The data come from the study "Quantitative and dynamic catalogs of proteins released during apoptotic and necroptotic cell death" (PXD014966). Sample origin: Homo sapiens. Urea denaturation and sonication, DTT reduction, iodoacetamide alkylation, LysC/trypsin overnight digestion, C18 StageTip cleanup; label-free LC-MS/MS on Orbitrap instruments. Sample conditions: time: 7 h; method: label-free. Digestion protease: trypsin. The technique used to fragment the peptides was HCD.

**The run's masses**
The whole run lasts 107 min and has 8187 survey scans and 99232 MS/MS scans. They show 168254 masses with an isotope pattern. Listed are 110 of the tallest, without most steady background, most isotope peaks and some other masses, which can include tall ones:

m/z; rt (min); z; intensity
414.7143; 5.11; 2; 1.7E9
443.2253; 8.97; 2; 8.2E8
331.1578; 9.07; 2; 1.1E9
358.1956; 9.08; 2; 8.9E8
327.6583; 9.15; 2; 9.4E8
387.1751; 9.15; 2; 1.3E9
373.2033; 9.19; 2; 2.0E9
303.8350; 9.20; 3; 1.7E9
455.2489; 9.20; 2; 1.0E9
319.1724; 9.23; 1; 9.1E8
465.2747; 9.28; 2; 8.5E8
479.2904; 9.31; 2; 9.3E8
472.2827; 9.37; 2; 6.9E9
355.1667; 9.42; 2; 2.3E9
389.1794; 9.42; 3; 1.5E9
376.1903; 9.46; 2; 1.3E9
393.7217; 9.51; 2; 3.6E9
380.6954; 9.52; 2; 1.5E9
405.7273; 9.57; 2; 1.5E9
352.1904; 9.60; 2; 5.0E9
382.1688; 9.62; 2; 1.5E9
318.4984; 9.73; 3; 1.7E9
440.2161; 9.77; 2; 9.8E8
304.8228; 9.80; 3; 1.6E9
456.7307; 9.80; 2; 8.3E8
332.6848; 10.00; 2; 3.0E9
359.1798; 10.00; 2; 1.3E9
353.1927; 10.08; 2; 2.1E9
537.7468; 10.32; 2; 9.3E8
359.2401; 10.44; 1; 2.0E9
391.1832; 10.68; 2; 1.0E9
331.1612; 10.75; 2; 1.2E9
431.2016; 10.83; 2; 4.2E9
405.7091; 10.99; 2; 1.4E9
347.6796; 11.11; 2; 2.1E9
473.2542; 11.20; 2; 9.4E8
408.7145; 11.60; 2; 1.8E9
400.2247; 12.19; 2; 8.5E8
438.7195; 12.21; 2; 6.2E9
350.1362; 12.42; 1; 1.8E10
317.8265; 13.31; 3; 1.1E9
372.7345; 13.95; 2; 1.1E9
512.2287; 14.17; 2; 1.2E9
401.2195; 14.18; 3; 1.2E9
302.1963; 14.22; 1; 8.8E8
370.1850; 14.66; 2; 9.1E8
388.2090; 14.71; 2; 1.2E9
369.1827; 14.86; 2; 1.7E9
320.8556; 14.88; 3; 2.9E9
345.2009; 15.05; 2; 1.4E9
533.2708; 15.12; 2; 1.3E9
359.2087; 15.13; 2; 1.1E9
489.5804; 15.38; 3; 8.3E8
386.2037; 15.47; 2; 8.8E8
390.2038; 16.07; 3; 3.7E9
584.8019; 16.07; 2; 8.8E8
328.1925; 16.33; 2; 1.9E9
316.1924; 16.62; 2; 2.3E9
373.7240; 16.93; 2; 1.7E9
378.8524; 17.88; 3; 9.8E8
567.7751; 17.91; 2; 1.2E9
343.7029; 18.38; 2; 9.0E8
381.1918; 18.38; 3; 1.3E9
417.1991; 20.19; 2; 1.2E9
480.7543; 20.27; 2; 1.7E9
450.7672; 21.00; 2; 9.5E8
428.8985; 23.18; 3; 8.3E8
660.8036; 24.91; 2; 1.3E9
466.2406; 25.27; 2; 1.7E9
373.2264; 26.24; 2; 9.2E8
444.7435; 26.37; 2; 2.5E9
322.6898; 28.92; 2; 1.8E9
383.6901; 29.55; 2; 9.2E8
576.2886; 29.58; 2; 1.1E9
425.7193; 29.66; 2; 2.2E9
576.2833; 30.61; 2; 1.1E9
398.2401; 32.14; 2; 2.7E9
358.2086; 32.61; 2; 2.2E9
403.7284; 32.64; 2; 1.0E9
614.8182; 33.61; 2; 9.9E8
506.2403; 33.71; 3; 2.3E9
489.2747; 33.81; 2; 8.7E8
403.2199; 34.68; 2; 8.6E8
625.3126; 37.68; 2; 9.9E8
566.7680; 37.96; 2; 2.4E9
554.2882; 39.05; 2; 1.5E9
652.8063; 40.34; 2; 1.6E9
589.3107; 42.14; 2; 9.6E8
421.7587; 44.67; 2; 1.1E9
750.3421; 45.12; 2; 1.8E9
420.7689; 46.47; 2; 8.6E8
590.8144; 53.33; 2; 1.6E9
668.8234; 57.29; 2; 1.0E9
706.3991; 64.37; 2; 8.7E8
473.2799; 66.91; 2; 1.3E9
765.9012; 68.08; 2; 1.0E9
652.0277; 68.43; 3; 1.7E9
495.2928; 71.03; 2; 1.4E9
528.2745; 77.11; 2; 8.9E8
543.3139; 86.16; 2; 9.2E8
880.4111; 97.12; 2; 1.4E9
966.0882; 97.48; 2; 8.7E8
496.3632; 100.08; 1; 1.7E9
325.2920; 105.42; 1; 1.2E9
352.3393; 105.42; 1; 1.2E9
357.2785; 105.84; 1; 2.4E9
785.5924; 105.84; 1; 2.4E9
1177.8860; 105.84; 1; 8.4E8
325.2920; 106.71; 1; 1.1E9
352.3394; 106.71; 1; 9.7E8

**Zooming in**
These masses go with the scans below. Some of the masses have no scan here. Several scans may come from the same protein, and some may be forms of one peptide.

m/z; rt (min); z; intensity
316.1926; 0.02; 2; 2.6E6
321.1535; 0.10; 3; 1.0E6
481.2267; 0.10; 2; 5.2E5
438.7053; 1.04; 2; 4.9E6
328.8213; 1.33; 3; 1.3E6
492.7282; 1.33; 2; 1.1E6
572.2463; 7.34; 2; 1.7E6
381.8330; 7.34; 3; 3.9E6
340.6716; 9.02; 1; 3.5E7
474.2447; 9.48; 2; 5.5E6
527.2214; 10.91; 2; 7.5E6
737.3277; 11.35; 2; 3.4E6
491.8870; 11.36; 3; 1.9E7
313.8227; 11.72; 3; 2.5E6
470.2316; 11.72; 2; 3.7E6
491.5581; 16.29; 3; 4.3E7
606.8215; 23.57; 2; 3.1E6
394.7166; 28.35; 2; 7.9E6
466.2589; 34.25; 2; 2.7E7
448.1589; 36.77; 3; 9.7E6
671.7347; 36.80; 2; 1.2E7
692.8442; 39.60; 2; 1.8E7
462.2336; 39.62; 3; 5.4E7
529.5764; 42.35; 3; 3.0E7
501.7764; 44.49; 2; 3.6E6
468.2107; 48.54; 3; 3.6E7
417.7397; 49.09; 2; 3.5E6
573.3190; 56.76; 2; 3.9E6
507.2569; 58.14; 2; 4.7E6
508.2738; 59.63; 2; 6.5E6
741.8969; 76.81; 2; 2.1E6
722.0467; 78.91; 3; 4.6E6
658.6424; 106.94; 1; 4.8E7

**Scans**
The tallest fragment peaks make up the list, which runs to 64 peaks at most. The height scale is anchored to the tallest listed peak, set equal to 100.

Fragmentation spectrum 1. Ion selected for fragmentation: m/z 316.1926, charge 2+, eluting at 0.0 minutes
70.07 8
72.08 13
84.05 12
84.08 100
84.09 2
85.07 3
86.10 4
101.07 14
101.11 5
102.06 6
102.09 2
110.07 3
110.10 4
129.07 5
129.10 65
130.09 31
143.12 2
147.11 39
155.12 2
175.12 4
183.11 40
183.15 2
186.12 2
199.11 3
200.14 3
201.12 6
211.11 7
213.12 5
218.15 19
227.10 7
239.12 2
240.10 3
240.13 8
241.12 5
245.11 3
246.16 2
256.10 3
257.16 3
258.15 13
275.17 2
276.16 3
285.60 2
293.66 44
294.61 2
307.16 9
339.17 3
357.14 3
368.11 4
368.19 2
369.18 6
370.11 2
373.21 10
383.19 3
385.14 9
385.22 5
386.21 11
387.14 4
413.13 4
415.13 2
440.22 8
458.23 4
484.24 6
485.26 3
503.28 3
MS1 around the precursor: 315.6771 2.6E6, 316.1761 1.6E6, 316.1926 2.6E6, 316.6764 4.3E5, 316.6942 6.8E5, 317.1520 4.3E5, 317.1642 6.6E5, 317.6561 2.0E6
First choice: unassigned

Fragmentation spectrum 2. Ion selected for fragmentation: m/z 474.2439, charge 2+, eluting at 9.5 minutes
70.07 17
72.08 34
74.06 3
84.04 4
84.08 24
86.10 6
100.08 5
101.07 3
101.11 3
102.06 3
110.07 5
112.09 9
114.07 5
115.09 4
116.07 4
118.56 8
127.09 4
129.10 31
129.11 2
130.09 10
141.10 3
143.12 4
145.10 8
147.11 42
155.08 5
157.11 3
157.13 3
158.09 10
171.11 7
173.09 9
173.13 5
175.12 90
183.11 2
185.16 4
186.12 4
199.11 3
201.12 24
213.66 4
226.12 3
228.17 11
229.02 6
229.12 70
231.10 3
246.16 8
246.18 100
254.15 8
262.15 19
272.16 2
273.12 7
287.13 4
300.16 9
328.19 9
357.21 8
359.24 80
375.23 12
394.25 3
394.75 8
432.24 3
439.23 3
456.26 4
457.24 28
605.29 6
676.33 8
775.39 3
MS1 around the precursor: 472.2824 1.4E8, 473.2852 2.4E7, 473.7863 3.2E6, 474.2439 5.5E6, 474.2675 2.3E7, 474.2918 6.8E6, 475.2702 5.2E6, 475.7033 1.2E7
First choice: ATVATENNK (good, 95%)
Ion assignments: 147.11 y1 +K, 605.29 y5, 676.33 y6 +A, 775.39 y7 +V, 173.09 b2 +AT, 272.16 b3 +V, 129.10 y1-H2O, 130.09 y1-NH3, 155.08 b2-H2O, 254.15 b3-H2O, 145.10 a2, 72.08 immonium V, 74.06 immonium T, 84.04 immonium E-H2O, 84.08 immonium K-NH3, 101.11 immonium K, 102.06 immonium E

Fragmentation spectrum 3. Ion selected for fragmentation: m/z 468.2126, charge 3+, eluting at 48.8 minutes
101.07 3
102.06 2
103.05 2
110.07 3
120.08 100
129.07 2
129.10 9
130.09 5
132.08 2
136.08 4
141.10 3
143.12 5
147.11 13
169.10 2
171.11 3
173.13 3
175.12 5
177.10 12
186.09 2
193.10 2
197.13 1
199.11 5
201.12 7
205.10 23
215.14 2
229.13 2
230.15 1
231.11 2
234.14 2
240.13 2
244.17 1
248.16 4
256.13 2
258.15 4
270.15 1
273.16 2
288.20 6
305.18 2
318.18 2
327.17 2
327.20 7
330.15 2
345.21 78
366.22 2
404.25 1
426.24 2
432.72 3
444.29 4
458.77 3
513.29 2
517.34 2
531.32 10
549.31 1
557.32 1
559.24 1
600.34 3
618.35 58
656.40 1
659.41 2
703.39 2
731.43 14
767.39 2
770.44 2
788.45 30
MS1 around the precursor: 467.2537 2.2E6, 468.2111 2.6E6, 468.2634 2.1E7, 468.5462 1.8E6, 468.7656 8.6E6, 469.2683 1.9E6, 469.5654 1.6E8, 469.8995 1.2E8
First choice: no peptide assigned

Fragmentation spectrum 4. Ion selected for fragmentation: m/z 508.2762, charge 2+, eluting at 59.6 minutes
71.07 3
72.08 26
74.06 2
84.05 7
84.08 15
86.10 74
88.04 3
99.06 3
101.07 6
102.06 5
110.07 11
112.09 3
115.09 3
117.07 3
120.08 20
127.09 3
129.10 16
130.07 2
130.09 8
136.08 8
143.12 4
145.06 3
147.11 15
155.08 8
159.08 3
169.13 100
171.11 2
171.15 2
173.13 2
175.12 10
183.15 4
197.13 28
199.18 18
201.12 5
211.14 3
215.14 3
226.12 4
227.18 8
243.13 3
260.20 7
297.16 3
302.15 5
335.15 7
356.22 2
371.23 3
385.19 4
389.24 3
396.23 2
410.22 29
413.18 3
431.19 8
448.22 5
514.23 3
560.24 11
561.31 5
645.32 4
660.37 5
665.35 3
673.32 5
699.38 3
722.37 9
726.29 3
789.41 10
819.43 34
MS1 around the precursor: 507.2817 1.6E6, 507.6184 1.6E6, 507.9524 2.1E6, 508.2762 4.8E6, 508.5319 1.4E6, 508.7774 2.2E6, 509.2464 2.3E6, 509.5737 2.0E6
First choice: PVPGFEELK (firm, 99%)
Ion assignments: 147.11 y1 +K, 260.20 y2 +L, 389.24 y3 +E, 665.35 y5 +FE, 722.37 y6 +G, 819.43 y7 +P, 410.22 y7 2+, 197.13 b2 +PV, 129.10 y1-H2O, 130.09 y1-NH3, 371.23 y3-H2O, 169.13 a2, 127.09 internal PG-CO, 155.08 internal PG, 215.14 internal EL-CO, 243.13 internal EL, 302.15 internal PGF, 431.19 internal PGFE, 560.24 internal PGFEE, 673.32 internal PGFEEL, 72.08 immonium V, 84.05 immonium E-H2O, 84.08 immonium K-NH3, 86.10 immonium L/I, 102.06 immonium E, 120.08 immonium F

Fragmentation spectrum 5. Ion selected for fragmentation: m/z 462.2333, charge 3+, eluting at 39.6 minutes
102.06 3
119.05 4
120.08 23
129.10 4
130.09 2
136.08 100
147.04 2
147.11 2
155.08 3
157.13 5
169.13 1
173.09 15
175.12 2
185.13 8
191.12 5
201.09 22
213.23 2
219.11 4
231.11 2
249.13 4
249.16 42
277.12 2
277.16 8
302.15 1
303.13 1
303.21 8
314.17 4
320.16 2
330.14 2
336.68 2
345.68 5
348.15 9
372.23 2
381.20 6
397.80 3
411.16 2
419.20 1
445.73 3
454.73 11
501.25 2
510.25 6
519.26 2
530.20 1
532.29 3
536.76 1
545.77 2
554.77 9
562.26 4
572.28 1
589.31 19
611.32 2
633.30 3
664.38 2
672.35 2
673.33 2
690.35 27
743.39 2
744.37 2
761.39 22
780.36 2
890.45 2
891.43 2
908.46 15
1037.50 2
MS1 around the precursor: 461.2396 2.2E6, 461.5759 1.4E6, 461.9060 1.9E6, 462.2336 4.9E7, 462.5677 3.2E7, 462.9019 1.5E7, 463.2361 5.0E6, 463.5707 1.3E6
First choice: YLAEFATGNDRK (firm, 99%)
Ion assignments: 147.11 y1 +K, 303.21 y2 +R, 532.29 y4 +ND, 589.31 y5 +G, 690.35 y6 +T, 345.68 y6 2+, 761.39 y7 +A, 381.20 y7 2+, 908.46 y8 +F, 454.73 y8 2+, 1037.50 y9 +E, 519.26 y9 2+, 554.77 y10 2+ +A, 611.32 y11 2+ +L, 277.16 b2 +YL, 129.10 y1-H2O, 130.09 y1-NH3, 572.28 y5-NH3, 672.35 y6-H2O, 673.33 y6-NH3, 336.68 y6-H2O 2+, 743.39 y7-H2O, 744.37 y7-NH3, 890.45 y8-H2O, 891.43 y8-NH3, 445.73 y8-H2O 2+, 510.25 y9-H2O 2+, 545.77 y10-H2O 2+, 249.16 a2, 155.08 internal AT-H2O, 157.13 internal LA-CO, 173.09 internal AT, 185.13 internal LA, 191.12 internal FA-CO, 201.09 internal AE, 219.11 internal FA, 249.13 internal EF-CO, 277.12 internal EF, 302.15 internal FAT-H2O, 314.17 internal LAE, 320.16 internal FAT, 330.14 internal AEF-H2O, 348.15 internal AEF, 102.06 immonium E, 120.08 immonium F, 136.08 immonium Y

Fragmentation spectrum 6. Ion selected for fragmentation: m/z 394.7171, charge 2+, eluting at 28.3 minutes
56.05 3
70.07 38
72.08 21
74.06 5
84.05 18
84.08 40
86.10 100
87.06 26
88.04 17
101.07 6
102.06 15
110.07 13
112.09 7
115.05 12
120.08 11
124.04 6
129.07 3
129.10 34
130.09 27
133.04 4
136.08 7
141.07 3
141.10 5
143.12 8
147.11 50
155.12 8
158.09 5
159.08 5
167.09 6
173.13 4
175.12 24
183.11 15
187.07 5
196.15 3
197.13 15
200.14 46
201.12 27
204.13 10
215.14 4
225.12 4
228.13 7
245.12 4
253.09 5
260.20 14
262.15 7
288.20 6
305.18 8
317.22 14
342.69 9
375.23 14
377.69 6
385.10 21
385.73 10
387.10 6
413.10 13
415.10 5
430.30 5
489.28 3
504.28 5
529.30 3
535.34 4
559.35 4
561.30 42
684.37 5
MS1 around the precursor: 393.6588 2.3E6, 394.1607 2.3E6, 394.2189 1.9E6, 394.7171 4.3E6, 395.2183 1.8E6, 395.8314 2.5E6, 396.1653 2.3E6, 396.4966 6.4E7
First choice: NLGELSR (firm, 99%)
Ion assignments: 175.12 y1 +R, 262.15 y2 +S, 375.23 y3 +L, 504.28 y4 +E, 561.30 y5 +G, 228.13 b2 +NL, 158.09 y1-NH3, 245.12 y2-NH3, 87.06 a1, 200.14 a2, 84.05 immonium E-H2O, 86.10 immonium L/I, 102.06 immonium E, 112.09 immonium R-NH3

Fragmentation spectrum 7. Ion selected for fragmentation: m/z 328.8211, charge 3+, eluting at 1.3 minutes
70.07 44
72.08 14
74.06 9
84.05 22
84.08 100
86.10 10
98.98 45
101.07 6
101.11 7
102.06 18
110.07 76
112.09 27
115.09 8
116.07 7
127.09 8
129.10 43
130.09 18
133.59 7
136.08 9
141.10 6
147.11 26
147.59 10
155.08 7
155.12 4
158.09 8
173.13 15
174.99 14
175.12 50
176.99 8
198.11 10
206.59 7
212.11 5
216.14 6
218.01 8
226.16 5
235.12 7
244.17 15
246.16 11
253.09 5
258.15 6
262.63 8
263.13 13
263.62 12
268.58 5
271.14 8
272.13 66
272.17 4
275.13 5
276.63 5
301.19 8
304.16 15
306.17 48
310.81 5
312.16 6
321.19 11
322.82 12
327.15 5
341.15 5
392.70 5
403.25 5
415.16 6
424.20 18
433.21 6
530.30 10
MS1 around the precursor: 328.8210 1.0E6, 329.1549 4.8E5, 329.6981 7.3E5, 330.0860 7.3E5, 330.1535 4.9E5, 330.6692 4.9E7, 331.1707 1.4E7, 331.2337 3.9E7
First choice: HREEEER (firm, 98%)
Ion assignments: 175.12 y1 +R, 304.16 y2 +E, 433.21 y3 +E, 424.20 y6 2+ +REE, 147.59 b2 2+ +HR, 212.11 b3 2+ +E, 276.63 b4 2+ +E, 341.15 b5 2+ +E, 158.09 y1-NH3, 322.82 p-H2O 3+, 84.05 immonium E-H2O, 102.06 immonium E, 110.07 immonium H, 112.09 immonium R-NH3

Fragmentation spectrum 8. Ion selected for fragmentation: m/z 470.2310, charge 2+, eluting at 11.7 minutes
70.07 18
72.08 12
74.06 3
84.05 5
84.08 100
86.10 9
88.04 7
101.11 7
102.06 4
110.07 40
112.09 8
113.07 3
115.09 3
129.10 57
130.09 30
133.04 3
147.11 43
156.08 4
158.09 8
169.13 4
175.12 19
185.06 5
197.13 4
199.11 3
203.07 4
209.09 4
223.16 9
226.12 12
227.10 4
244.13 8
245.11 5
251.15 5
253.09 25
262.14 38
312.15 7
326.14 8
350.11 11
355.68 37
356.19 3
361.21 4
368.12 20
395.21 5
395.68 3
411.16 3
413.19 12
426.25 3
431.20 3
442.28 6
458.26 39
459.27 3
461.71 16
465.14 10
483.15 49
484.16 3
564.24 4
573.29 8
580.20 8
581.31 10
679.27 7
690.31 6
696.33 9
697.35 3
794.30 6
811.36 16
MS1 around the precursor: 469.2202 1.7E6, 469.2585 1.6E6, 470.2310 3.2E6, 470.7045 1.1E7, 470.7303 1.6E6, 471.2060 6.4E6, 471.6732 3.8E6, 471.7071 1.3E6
First choice: KDDSVGYR (firm, 99%)
Ion assignments: 175.12 y1 +R, 395.21 y3 +GY, 581.31 y5 +SV, 696.33 y6 +D, 811.36 y7 +D, 244.13 b2 +KD, 158.09 y1-NH3, 226.12 b2-H2O, 227.10 b2-NH3, 101.11 a1, 72.08 immonium V, 84.08 immonium K-NH3, 88.04 immonium D, 112.09 immonium R-NH3

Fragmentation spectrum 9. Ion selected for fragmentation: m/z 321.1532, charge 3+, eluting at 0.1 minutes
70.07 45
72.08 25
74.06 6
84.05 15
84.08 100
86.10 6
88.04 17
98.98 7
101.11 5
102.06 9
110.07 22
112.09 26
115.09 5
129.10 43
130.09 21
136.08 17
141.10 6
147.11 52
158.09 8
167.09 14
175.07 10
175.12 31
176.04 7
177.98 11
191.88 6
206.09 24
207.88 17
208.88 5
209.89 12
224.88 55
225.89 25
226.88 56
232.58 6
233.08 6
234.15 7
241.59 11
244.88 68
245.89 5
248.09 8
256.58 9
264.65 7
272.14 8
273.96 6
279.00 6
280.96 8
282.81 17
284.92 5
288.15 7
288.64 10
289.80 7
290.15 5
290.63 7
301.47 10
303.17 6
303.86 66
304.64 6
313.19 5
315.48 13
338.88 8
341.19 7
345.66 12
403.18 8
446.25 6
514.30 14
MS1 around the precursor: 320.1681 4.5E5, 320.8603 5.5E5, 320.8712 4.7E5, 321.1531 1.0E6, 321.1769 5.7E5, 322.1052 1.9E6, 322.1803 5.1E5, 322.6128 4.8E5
First choice: DRDREDR (good, 85%)
Ion assignments: 175.12 y1 +R, 290.15 y2 +D, 288.15 y4 2+ +RE, 345.66 y5 2+ +D, 282.81 y6 3+ +R, 272.14 b2 +DR, 158.09 y1-NH3, 88.04 a1, 315.48 p-NH3 3+, 84.05 immonium E-H2O, 102.06 immonium E, 112.09 immonium R-NH3

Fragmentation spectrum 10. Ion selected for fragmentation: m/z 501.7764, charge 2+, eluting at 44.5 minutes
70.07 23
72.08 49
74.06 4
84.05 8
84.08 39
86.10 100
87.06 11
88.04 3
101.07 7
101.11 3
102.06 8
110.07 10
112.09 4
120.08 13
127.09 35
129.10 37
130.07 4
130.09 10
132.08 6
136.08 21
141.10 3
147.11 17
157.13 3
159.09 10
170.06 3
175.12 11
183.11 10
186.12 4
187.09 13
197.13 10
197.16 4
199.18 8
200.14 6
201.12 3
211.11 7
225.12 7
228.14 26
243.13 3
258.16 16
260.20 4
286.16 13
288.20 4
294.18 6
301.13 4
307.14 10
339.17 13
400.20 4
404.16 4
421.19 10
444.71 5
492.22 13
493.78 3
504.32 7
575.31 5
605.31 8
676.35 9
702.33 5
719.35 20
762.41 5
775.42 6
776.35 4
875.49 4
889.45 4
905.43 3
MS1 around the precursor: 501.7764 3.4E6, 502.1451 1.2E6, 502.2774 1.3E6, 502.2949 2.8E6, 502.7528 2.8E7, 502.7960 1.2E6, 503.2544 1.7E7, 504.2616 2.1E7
First choice: LNVTEDALK (good, 95%)
Ion assignments: 147.11 y1 +K, 260.20 y2 +L, 575.31 y5 +EDA, 676.35 y6 +T, 775.42 y7 +V, 228.14 b2 +LN, 129.10 y1-H2O, 130.09 y1-NH3, 211.11 b2-NH3, 200.14 a2, 72.08 immonium V, 74.06 immonium T, 84.05 immonium E-H2O, 84.08 immonium K-NH3, 86.10 immonium L/I, 87.06 immonium N, 88.04 immonium D, 101.11 immonium K, 102.06 immonium E

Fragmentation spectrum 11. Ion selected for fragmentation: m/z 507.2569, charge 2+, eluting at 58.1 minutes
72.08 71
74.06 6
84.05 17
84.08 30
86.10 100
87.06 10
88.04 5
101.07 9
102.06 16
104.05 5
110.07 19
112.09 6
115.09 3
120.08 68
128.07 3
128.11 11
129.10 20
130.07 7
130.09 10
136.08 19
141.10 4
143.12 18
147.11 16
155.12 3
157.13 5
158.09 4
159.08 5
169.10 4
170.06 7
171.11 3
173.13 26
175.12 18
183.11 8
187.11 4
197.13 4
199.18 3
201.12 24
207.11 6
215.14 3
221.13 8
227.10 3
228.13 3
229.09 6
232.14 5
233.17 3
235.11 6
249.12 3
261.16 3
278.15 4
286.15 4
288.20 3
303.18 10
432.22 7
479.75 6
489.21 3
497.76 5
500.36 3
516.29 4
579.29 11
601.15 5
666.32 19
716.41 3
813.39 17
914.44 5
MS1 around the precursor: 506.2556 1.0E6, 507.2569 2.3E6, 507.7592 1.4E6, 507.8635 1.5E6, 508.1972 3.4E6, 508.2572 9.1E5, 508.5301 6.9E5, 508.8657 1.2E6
First choice: VTFSFEAGR (firm, 99%)
Ion assignments: 175.12 y1 +R, 232.14 y2 +G, 303.18 y3 +A, 432.22 y4 +E, 579.29 y5 +F, 666.32 y6 +S, 813.39 y7 +F, 914.44 y8 +T, 201.12 b2 +VT, 158.09 y1-NH3, 286.15 y3-NH3, 183.11 b2-H2O, 173.13 a2, 72.08 immonium V, 74.06 immonium T, 84.05 immonium E-H2O, 102.06 immonium E, 112.09 immonium R-NH3, 120.08 immonium F

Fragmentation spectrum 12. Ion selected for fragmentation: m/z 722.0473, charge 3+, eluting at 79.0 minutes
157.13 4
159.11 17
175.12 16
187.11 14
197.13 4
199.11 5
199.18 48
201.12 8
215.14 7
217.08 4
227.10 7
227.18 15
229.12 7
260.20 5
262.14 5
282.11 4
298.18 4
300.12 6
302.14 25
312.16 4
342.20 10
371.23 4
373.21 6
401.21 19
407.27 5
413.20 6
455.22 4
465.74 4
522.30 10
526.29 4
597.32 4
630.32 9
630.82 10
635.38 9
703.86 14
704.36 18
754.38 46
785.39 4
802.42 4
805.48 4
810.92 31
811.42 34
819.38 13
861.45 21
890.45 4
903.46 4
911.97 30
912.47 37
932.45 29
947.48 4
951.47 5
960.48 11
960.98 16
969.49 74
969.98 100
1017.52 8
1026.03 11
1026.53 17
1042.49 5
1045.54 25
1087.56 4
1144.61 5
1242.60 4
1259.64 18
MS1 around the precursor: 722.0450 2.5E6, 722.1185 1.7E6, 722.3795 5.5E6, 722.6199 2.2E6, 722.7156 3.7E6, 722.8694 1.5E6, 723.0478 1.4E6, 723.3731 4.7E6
First choice: LLDTTITFSLEQSGTRPER (firm, 99%)
Ion assignments: 175.12 y1 +R, 802.42 y7, 465.74 y8 2+ +Q, 1259.64 y11 +SLE, 630.32 y11 2+, 703.86 y12 2+ +F, 754.38 y13 2+ +T, 810.92 y14 2+ +I, 861.45 y15 2+ +T, 911.97 y16 2+ +T, 969.49 y17 2+ +D, 1026.03 y18 2+ +L, 227.18 b2 +LL, 342.20 b3 +D, 785.39 y7-NH3, 912.47 y8-H2O, 1042.49 y9-NH3, 1242.60 y11-NH3, 903.46 y16-NH3 2+, 960.48 y17-H2O 2+, 960.98 y17-NH3 2+, 1017.52 y18-NH3 2+, 526.29 b5-H2O, 199.18 a2, 197.13 internal TI-H2O, 199.11 internal PE-CO, 201.12 internal SL, 215.14 internal TI, 217.08 internal DT, 227.10 internal PE, 229.12 internal LD, 630.82 y11 2+ M+1, 704.36 y12 2+ M+1, 811.42 y14 2+ M+1, 969.98 y17 2+ M+1, 1026.53 y18 2+ M+1

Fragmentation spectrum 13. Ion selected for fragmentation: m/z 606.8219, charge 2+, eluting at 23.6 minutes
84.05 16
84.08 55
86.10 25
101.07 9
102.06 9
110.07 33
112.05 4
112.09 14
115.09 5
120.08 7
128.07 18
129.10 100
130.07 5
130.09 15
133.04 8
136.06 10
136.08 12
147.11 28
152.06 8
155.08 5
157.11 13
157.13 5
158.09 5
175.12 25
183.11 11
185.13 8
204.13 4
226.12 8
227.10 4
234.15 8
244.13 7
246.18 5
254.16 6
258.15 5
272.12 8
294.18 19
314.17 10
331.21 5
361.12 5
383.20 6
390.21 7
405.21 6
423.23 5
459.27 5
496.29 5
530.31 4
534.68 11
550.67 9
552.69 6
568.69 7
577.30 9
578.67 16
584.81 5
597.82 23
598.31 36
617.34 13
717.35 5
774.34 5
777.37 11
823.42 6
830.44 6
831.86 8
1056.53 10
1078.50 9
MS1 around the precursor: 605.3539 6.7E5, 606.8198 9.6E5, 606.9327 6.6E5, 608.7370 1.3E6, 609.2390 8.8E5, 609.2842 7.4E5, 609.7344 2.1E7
First choice: RPEIPTEQSR (firm, 99%)
Ion assignments: 175.12 y1 +R, 390.21 y3 +QS, 717.35 y6 +PTE, 830.44 y7 +I, 1056.53 y9 +PE, 254.16 b2 +RP, 383.20 b3 +E, 496.29 b4 +I, 157.11 y1-H2O, 158.09 y1-NH3, 597.82 p-H2O 2+, 598.31 p-NH3 2+, 84.05 immonium E-H2O, 86.10 immonium L/I, 101.07 immonium Q, 102.06 immonium E, 112.09 immonium R-NH3

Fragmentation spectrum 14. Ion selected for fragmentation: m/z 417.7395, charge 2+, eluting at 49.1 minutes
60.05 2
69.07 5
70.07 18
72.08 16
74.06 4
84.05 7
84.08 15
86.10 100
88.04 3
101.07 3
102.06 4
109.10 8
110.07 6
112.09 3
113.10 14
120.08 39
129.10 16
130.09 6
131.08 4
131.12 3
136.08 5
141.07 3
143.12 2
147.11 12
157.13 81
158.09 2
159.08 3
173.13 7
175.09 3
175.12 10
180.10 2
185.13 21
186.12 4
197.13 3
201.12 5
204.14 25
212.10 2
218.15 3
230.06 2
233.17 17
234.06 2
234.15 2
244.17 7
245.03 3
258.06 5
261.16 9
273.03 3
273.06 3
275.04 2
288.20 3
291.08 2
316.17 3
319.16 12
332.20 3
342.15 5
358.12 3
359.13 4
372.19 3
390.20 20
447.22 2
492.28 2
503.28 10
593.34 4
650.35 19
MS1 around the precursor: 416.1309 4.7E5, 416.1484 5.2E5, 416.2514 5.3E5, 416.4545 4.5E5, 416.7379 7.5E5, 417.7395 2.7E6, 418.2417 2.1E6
First choice: AIFLADGK (good, 95%)
Ion assignments: 147.11 y1 +K, 204.14 y2 +G, 319.16 y3 +D, 390.20 y4 +A, 503.28 y5 +L, 650.35 y6 +F, 185.13 b2 +AI, 332.20 b3 +F, 129.10 y1-H2O, 130.09 y1-NH3, 186.12 y2-H2O, 372.19 y4-H2O, 157.13 a2, 233.17 internal IF-CO, 261.16 internal IF, 84.08 immonium K-NH3, 86.10 immonium L/I, 88.04 immonium D, 120.08 immonium F

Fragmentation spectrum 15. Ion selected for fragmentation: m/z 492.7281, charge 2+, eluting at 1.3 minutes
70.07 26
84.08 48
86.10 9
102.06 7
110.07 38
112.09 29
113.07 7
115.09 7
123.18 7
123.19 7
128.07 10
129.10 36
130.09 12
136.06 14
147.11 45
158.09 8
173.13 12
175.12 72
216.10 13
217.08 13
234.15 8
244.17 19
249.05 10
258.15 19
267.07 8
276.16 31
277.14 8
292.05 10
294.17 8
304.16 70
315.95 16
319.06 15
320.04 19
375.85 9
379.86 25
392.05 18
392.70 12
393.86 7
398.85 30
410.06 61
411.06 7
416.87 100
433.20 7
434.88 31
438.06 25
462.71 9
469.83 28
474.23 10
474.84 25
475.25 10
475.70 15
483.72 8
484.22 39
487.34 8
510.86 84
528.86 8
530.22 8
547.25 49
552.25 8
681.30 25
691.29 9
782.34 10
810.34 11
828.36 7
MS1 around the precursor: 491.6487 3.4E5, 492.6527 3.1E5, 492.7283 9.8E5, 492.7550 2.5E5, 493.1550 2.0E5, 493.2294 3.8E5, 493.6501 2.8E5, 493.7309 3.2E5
Same neutral mass as scan 7, in a different charge state and at about the same time. Recurring here: that scan's y1, y2 and y3.
First choice: HREEEER (good, 85%)
Ion assignments: 175.12 y1 +R, 304.16 y2 +E, 433.20 y3 +E, 691.29 y5 +EE, 294.17 b2 +HR, 552.25 b4 +EE, 681.30 b5 +E, 810.34 b6 +E, 158.09 y1-NH3, 276.16 b2-H2O, 277.14 b2-NH3, 782.34 a6, 483.72 p-H2O 2+, 484.22 p-NH3 2+, 102.06 immonium E, 110.07 immonium H, 112.09 immonium R-NH3

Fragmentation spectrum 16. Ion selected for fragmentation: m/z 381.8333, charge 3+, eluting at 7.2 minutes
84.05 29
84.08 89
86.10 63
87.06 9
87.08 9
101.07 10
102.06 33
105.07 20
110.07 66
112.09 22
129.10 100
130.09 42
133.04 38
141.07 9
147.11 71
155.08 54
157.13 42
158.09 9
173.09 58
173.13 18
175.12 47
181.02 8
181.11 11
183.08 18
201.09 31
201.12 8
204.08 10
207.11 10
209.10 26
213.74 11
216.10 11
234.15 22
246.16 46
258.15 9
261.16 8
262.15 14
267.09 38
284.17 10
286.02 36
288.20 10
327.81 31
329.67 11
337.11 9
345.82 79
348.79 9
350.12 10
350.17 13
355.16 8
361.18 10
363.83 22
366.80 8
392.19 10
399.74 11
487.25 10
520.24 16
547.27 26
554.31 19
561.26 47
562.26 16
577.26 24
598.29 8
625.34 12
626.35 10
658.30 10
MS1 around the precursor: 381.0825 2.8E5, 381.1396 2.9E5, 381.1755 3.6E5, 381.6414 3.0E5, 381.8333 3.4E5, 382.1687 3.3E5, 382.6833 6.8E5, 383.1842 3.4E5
First choice: EAC(+57.02)ANENAHK (firm, 99%)
Ion assignments: 147.11 y1 +K, 284.17 y2 +H, 598.29 y5 +ENA, 392.19 y7 2+ +AN, 201.09 b2 +EA, 129.10 y1-H2O, 130.09 y1-NH3, 183.08 b2-H2O, 102.06 a1, 173.09 a2, 84.05 immonium E-H2O, 84.08 immonium K-NH3, 87.06 immonium N, 110.07 immonium H, 133.04 immonium C(cam)

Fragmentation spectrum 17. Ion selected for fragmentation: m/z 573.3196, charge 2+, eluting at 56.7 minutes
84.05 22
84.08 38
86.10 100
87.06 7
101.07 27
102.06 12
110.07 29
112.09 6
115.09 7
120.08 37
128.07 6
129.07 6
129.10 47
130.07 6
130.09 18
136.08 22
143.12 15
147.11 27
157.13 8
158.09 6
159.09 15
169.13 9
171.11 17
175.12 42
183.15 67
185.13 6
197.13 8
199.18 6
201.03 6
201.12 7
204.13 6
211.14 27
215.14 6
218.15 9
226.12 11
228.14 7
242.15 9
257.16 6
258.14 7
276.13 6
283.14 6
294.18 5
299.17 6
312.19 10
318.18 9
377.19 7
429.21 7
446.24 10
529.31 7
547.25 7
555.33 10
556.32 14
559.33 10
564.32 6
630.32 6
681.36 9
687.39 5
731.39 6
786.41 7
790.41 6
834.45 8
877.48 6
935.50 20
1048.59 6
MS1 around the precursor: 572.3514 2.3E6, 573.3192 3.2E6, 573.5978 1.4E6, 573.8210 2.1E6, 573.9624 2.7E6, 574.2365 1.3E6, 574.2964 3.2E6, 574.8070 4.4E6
First choice: PLTFQIQGNK (firm, 99%)
Ion assignments: 147.11 y1 +K, 318.18 y3 +GN, 446.24 y4 +Q, 559.33 y5 +I, 687.39 y6 +Q, 834.45 y7 +F, 935.50 y8 +T, 1048.59 y9 +L, 211.14 b2 +PL, 312.19 b3 +T, 129.10 y1-H2O, 130.09 y1-NH3, 429.21 y4-NH3, 294.18 b3-H2O, 183.15 a2, 564.32 p-H2O 2+, 197.13 internal LT-H2O, 215.14 internal LT, 242.15 internal QI, 299.17 internal IQG, 377.19 internal TFQ, 84.05 immonium Q-NH3, 84.08 immonium K-NH3, 86.10 immonium L/I, 87.06 immonium N, 101.07 immonium Q, 120.08 immonium F

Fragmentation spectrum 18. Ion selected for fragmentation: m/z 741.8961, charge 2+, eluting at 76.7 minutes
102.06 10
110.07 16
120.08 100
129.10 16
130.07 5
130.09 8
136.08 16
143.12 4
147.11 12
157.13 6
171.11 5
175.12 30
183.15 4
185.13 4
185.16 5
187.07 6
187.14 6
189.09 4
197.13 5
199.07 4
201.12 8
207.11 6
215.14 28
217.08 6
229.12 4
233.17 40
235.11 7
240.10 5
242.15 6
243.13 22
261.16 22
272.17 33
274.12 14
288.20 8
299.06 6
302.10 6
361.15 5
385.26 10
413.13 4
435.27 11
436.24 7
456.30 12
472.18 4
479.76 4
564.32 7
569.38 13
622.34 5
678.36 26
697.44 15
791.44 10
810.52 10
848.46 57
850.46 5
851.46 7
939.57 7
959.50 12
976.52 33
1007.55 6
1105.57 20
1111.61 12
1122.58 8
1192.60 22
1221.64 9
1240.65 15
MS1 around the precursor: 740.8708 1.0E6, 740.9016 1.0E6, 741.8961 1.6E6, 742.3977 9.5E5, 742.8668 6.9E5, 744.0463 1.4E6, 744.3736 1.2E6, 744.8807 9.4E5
First choice: LEEGDELQLAIPR (firm, 99%)
Ion assignments: 175.12 y1 +R, 272.17 y2 +P, 385.26 y3 +I, 456.30 y4 +A, 569.38 y5 +L, 697.44 y6 +Q, 810.52 y7 +L, 939.57 y8 +E, 1111.61 y10 +GD, 1240.65 y11 +E, 243.13 b2 +LE, 215.14 a2, 302.10 internal EGD, 102.06 immonium E
Likely interfering peptide: GSFSEQGINEFLR, charge 2, m/z 742.36; its peaks: 288.20 y2, 435.27 y3, 564.32 y4, 678.36 y5, 791.44 y6, 848.46 y7, 976.52 y8, 1105.57 y9, 1192.60 y10

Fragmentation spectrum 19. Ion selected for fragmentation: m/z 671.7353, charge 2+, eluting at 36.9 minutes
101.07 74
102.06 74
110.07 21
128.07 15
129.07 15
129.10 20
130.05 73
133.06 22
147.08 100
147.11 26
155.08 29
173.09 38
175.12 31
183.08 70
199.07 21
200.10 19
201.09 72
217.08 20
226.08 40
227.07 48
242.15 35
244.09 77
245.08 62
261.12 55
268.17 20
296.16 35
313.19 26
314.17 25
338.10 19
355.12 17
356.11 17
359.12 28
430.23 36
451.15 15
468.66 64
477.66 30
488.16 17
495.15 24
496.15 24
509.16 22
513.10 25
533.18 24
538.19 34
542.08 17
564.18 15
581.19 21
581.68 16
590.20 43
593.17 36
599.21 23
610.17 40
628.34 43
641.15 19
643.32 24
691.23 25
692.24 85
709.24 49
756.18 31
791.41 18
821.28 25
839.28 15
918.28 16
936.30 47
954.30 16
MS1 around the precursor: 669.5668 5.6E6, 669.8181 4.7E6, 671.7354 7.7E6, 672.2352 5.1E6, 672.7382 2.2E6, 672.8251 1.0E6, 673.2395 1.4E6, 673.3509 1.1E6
First choice: EALQDVEDENQ + an iron(III) ion in place of three protons (+52.911 Da) (site open) (good, 90%)
Ion assignments: 147.08 y1 +Q, 261.12 y2 +N, 201.09 b2 +EA, 314.17 b3 +L, 610.17 b5 +QD(+52.91), 709.24 b6 +V, 129.07 y1-H2O, 130.05 y1-NH3, 244.09 y2-NH3, 488.16 y4-NH3, 183.08 b2-H2O, 296.16 b3-H2O, 691.23 b6-H2O, 102.06 a1, 173.09 a2, 313.19 internal ALQ, 359.12 internal DEN, 509.16 internal LQD(+52.91)V, 101.07 immonium Q

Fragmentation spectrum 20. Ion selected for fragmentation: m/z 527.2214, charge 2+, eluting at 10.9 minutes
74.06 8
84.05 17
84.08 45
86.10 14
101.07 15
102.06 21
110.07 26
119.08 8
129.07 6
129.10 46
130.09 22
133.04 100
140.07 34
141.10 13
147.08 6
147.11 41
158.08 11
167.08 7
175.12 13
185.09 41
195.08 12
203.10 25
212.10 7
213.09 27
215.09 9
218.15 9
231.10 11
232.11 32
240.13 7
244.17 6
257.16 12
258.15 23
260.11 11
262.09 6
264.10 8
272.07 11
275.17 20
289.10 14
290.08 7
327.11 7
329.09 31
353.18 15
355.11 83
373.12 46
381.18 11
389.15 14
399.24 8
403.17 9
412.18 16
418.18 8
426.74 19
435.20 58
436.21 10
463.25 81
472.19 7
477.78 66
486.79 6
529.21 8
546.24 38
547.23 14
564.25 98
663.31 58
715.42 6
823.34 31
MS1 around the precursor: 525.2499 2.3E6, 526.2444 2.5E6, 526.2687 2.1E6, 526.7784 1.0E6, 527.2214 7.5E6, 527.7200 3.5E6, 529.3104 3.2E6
First choice: ETC(+57.02)VEC(+57.02)QK (firm, 99%)
Ion assignments: 147.11 y1 +K, 275.17 y2 +Q, 435.20 y3 +C(+57.02), 564.25 y4 +E, 663.31 y5 +V, 823.34 y6 +C(+57.02), 412.18 y6 2+, 231.10 b2 +ET, 129.10 y1-H2O, 130.09 y1-NH3, 257.16 y2-H2O, 258.15 y2-NH3, 546.24 y4-H2O, 403.17 y6-H2O 2+, 213.09 b2-H2O, 373.12 b3-H2O, 472.19 b4-H2O, 102.06 a1, 203.10 a2, 389.15 internal C(+57.02)VE, 74.06 immonium T, 84.05 immonium E-H2O, 84.08 immonium K-NH3, 101.07 immonium Q, 133.04 immonium C(cam)

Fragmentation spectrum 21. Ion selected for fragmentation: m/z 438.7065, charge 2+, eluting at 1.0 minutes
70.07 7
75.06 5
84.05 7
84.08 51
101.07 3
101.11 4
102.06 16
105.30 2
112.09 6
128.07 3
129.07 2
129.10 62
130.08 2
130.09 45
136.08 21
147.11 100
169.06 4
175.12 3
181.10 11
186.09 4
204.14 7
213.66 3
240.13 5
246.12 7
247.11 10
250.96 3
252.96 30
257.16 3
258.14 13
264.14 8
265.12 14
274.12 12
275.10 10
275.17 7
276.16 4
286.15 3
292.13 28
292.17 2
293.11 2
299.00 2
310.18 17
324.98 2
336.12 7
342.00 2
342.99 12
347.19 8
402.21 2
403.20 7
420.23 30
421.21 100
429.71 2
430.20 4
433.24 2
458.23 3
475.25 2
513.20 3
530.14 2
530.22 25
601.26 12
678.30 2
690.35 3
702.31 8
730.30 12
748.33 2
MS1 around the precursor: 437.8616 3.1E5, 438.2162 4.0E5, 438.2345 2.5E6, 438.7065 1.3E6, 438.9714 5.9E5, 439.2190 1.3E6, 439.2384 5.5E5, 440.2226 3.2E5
First choice: REEDAEK (firm, 99%)
Ion assignments: 147.11 y1 +K, 276.16 y2 +E, 347.19 y3 +A, 530.22 b4, 601.26 b5 +A, 730.30 b6 +E, 129.10 y1-H2O, 130.09 y1-NH3, 258.14 y2-H2O, 513.20 b4-NH3, 292.13 b5-H2O 2+, 702.31 a6, 430.20 p-NH3 2+, 84.05 immonium E-H2O, 84.08 immonium K-NH3, 101.11 immonium K, 102.06 immonium E, 112.09 immonium R-NH3

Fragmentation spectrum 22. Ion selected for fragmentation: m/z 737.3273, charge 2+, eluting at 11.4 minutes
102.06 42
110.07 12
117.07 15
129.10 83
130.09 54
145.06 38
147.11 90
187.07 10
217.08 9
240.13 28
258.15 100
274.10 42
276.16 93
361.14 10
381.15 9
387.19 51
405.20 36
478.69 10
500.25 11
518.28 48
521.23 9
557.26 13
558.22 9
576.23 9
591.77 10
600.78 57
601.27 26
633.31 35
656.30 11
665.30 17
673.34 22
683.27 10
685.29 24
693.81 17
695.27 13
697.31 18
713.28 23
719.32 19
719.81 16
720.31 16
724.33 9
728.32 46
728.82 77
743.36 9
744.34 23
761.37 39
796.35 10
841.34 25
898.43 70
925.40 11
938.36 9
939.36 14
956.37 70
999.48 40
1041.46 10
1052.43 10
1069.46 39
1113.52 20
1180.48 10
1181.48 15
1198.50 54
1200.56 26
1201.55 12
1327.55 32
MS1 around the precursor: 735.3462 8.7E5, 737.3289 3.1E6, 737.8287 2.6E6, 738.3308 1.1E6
First choice: SGESNTHQDIEEK (firm, 99%)
Ion assignments: 147.11 y1 +K, 276.16 y2 +E, 405.20 y3 +E, 518.28 y4 +I, 633.31 y5 +D, 761.37 y6 +Q, 898.43 y7 +H, 999.48 y8 +T, 500.25 y8 2+, 1113.52 y9 +N, 557.26 y9 2+, 1200.56 y10 +S, 600.78 y10 2+, 665.30 y11 2+ +E, 693.81 y12 2+ +G, 145.06 b2 +SG, 274.10 b3 +E, 361.14 b4 +S, 576.23 b6 +NT, 713.28 b7 +H, 841.34 b8 +Q, 956.37 b9 +D, 478.69 b9 2+, 1069.46 b10 +I, 1198.50 b11 +E, 1327.55 b12 +E, 129.10 y1-H2O, 130.09 y1-NH3, 258.15 y2-H2O, 387.19 y3-H2O, 743.36 y6-H2O, 744.34 y6-NH3, 591.77 y10-H2O 2+, 656.30 y11-H2O 2+, 685.29 y12-NH3 2+, 558.22 b6-H2O, 695.27 b7-H2O, 938.36 b9-H2O, 939.36 b9-NH3, 1052.43 b10-NH3, 1180.48 b11-H2O, 1181.48 b11-NH3, 117.07 a2, 1041.46 a10, 728.32 p-H2O 2+, 728.82 p-NH3 2+, 187.07 internal GE, 217.08 internal ES, 381.15 internal HQD, 102.06 immonium E, 110.07 immonium H

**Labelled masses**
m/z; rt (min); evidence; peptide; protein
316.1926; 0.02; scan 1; unknown; -
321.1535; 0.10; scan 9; DRDREDR; DHX15
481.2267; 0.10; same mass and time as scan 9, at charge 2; DRDREDR; DHX15
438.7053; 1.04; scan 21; REEDAEK; U2AF1
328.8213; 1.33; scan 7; HREEEER; MAN1A2
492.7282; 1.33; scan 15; HREEEER; MAN1A2
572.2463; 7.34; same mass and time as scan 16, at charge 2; EAC(+57.02)ANENAHK; FXR1
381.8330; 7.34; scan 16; EAC(+57.02)ANENAHK; FXR1
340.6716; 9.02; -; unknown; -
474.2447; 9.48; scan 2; ATVATENNK; UBR5
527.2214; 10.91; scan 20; ETC(+57.02)VEC(+57.02)QK; LIMA1
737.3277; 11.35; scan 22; SGESNTHQDIEEK; CLPX
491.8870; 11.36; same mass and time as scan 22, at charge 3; SGESNTHQDIEEK; CLPX
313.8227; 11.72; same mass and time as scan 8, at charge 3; KDDSVGYR; EMC1
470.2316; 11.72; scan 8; KDDSVGYR; EMC1
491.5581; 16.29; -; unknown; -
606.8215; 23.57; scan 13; RPEIPTEQSR; EMC1
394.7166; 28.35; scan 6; NLGELSR; MBP
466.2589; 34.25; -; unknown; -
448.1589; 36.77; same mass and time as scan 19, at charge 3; EALQDVEDENQ, carrying an iron(III) ion in place of three protons (+52.911 Da) at an undetermined site; YWHAE
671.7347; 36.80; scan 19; EALQDVEDENQ with an iron(III) ion in place of three protons (+52.911 Da); the site is not settled; YWHAE
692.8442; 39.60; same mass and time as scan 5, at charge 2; YLAEFATGNDRK; YWHAE
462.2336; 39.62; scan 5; YLAEFATGNDRK; YWHAE
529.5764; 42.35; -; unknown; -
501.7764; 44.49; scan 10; LNVTEDALK; CLPX
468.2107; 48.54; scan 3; unknown; -
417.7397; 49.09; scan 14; AIFLADGK; CORO1B
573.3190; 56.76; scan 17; PLTFQIQGNK; SRCAP
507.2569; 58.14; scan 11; VTFSFEAGR; DOK2
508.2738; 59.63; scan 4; PVPGFEELK; FNTB
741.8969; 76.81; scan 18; LEEGDELQLAIPR; TNFSF13B
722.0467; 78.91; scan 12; LLDTTITFSLEQSGTRPER; EMC1
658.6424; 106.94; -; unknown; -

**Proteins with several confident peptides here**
- Scans 5 and 19: 2 peptides of 14-3-3 protein epsilon (YWHAE, P62258). These scans cover residues 131-142 and 245-255 of its 255 residues.
- Scans 8, 12 and 13: 3 peptides of ER membrane protein complex subunit 1 (EMC1, Q8N766). These scans cover residues 386-404, 413-420 and 882-891 of its 993 residues.
- Scans 10 and 22: 2 peptides of ATP-dependent clpX-like chaperone, mitochondrial (CLPX, O76031). These scans cover residues 463-475 and 540-548 of its 633 residues.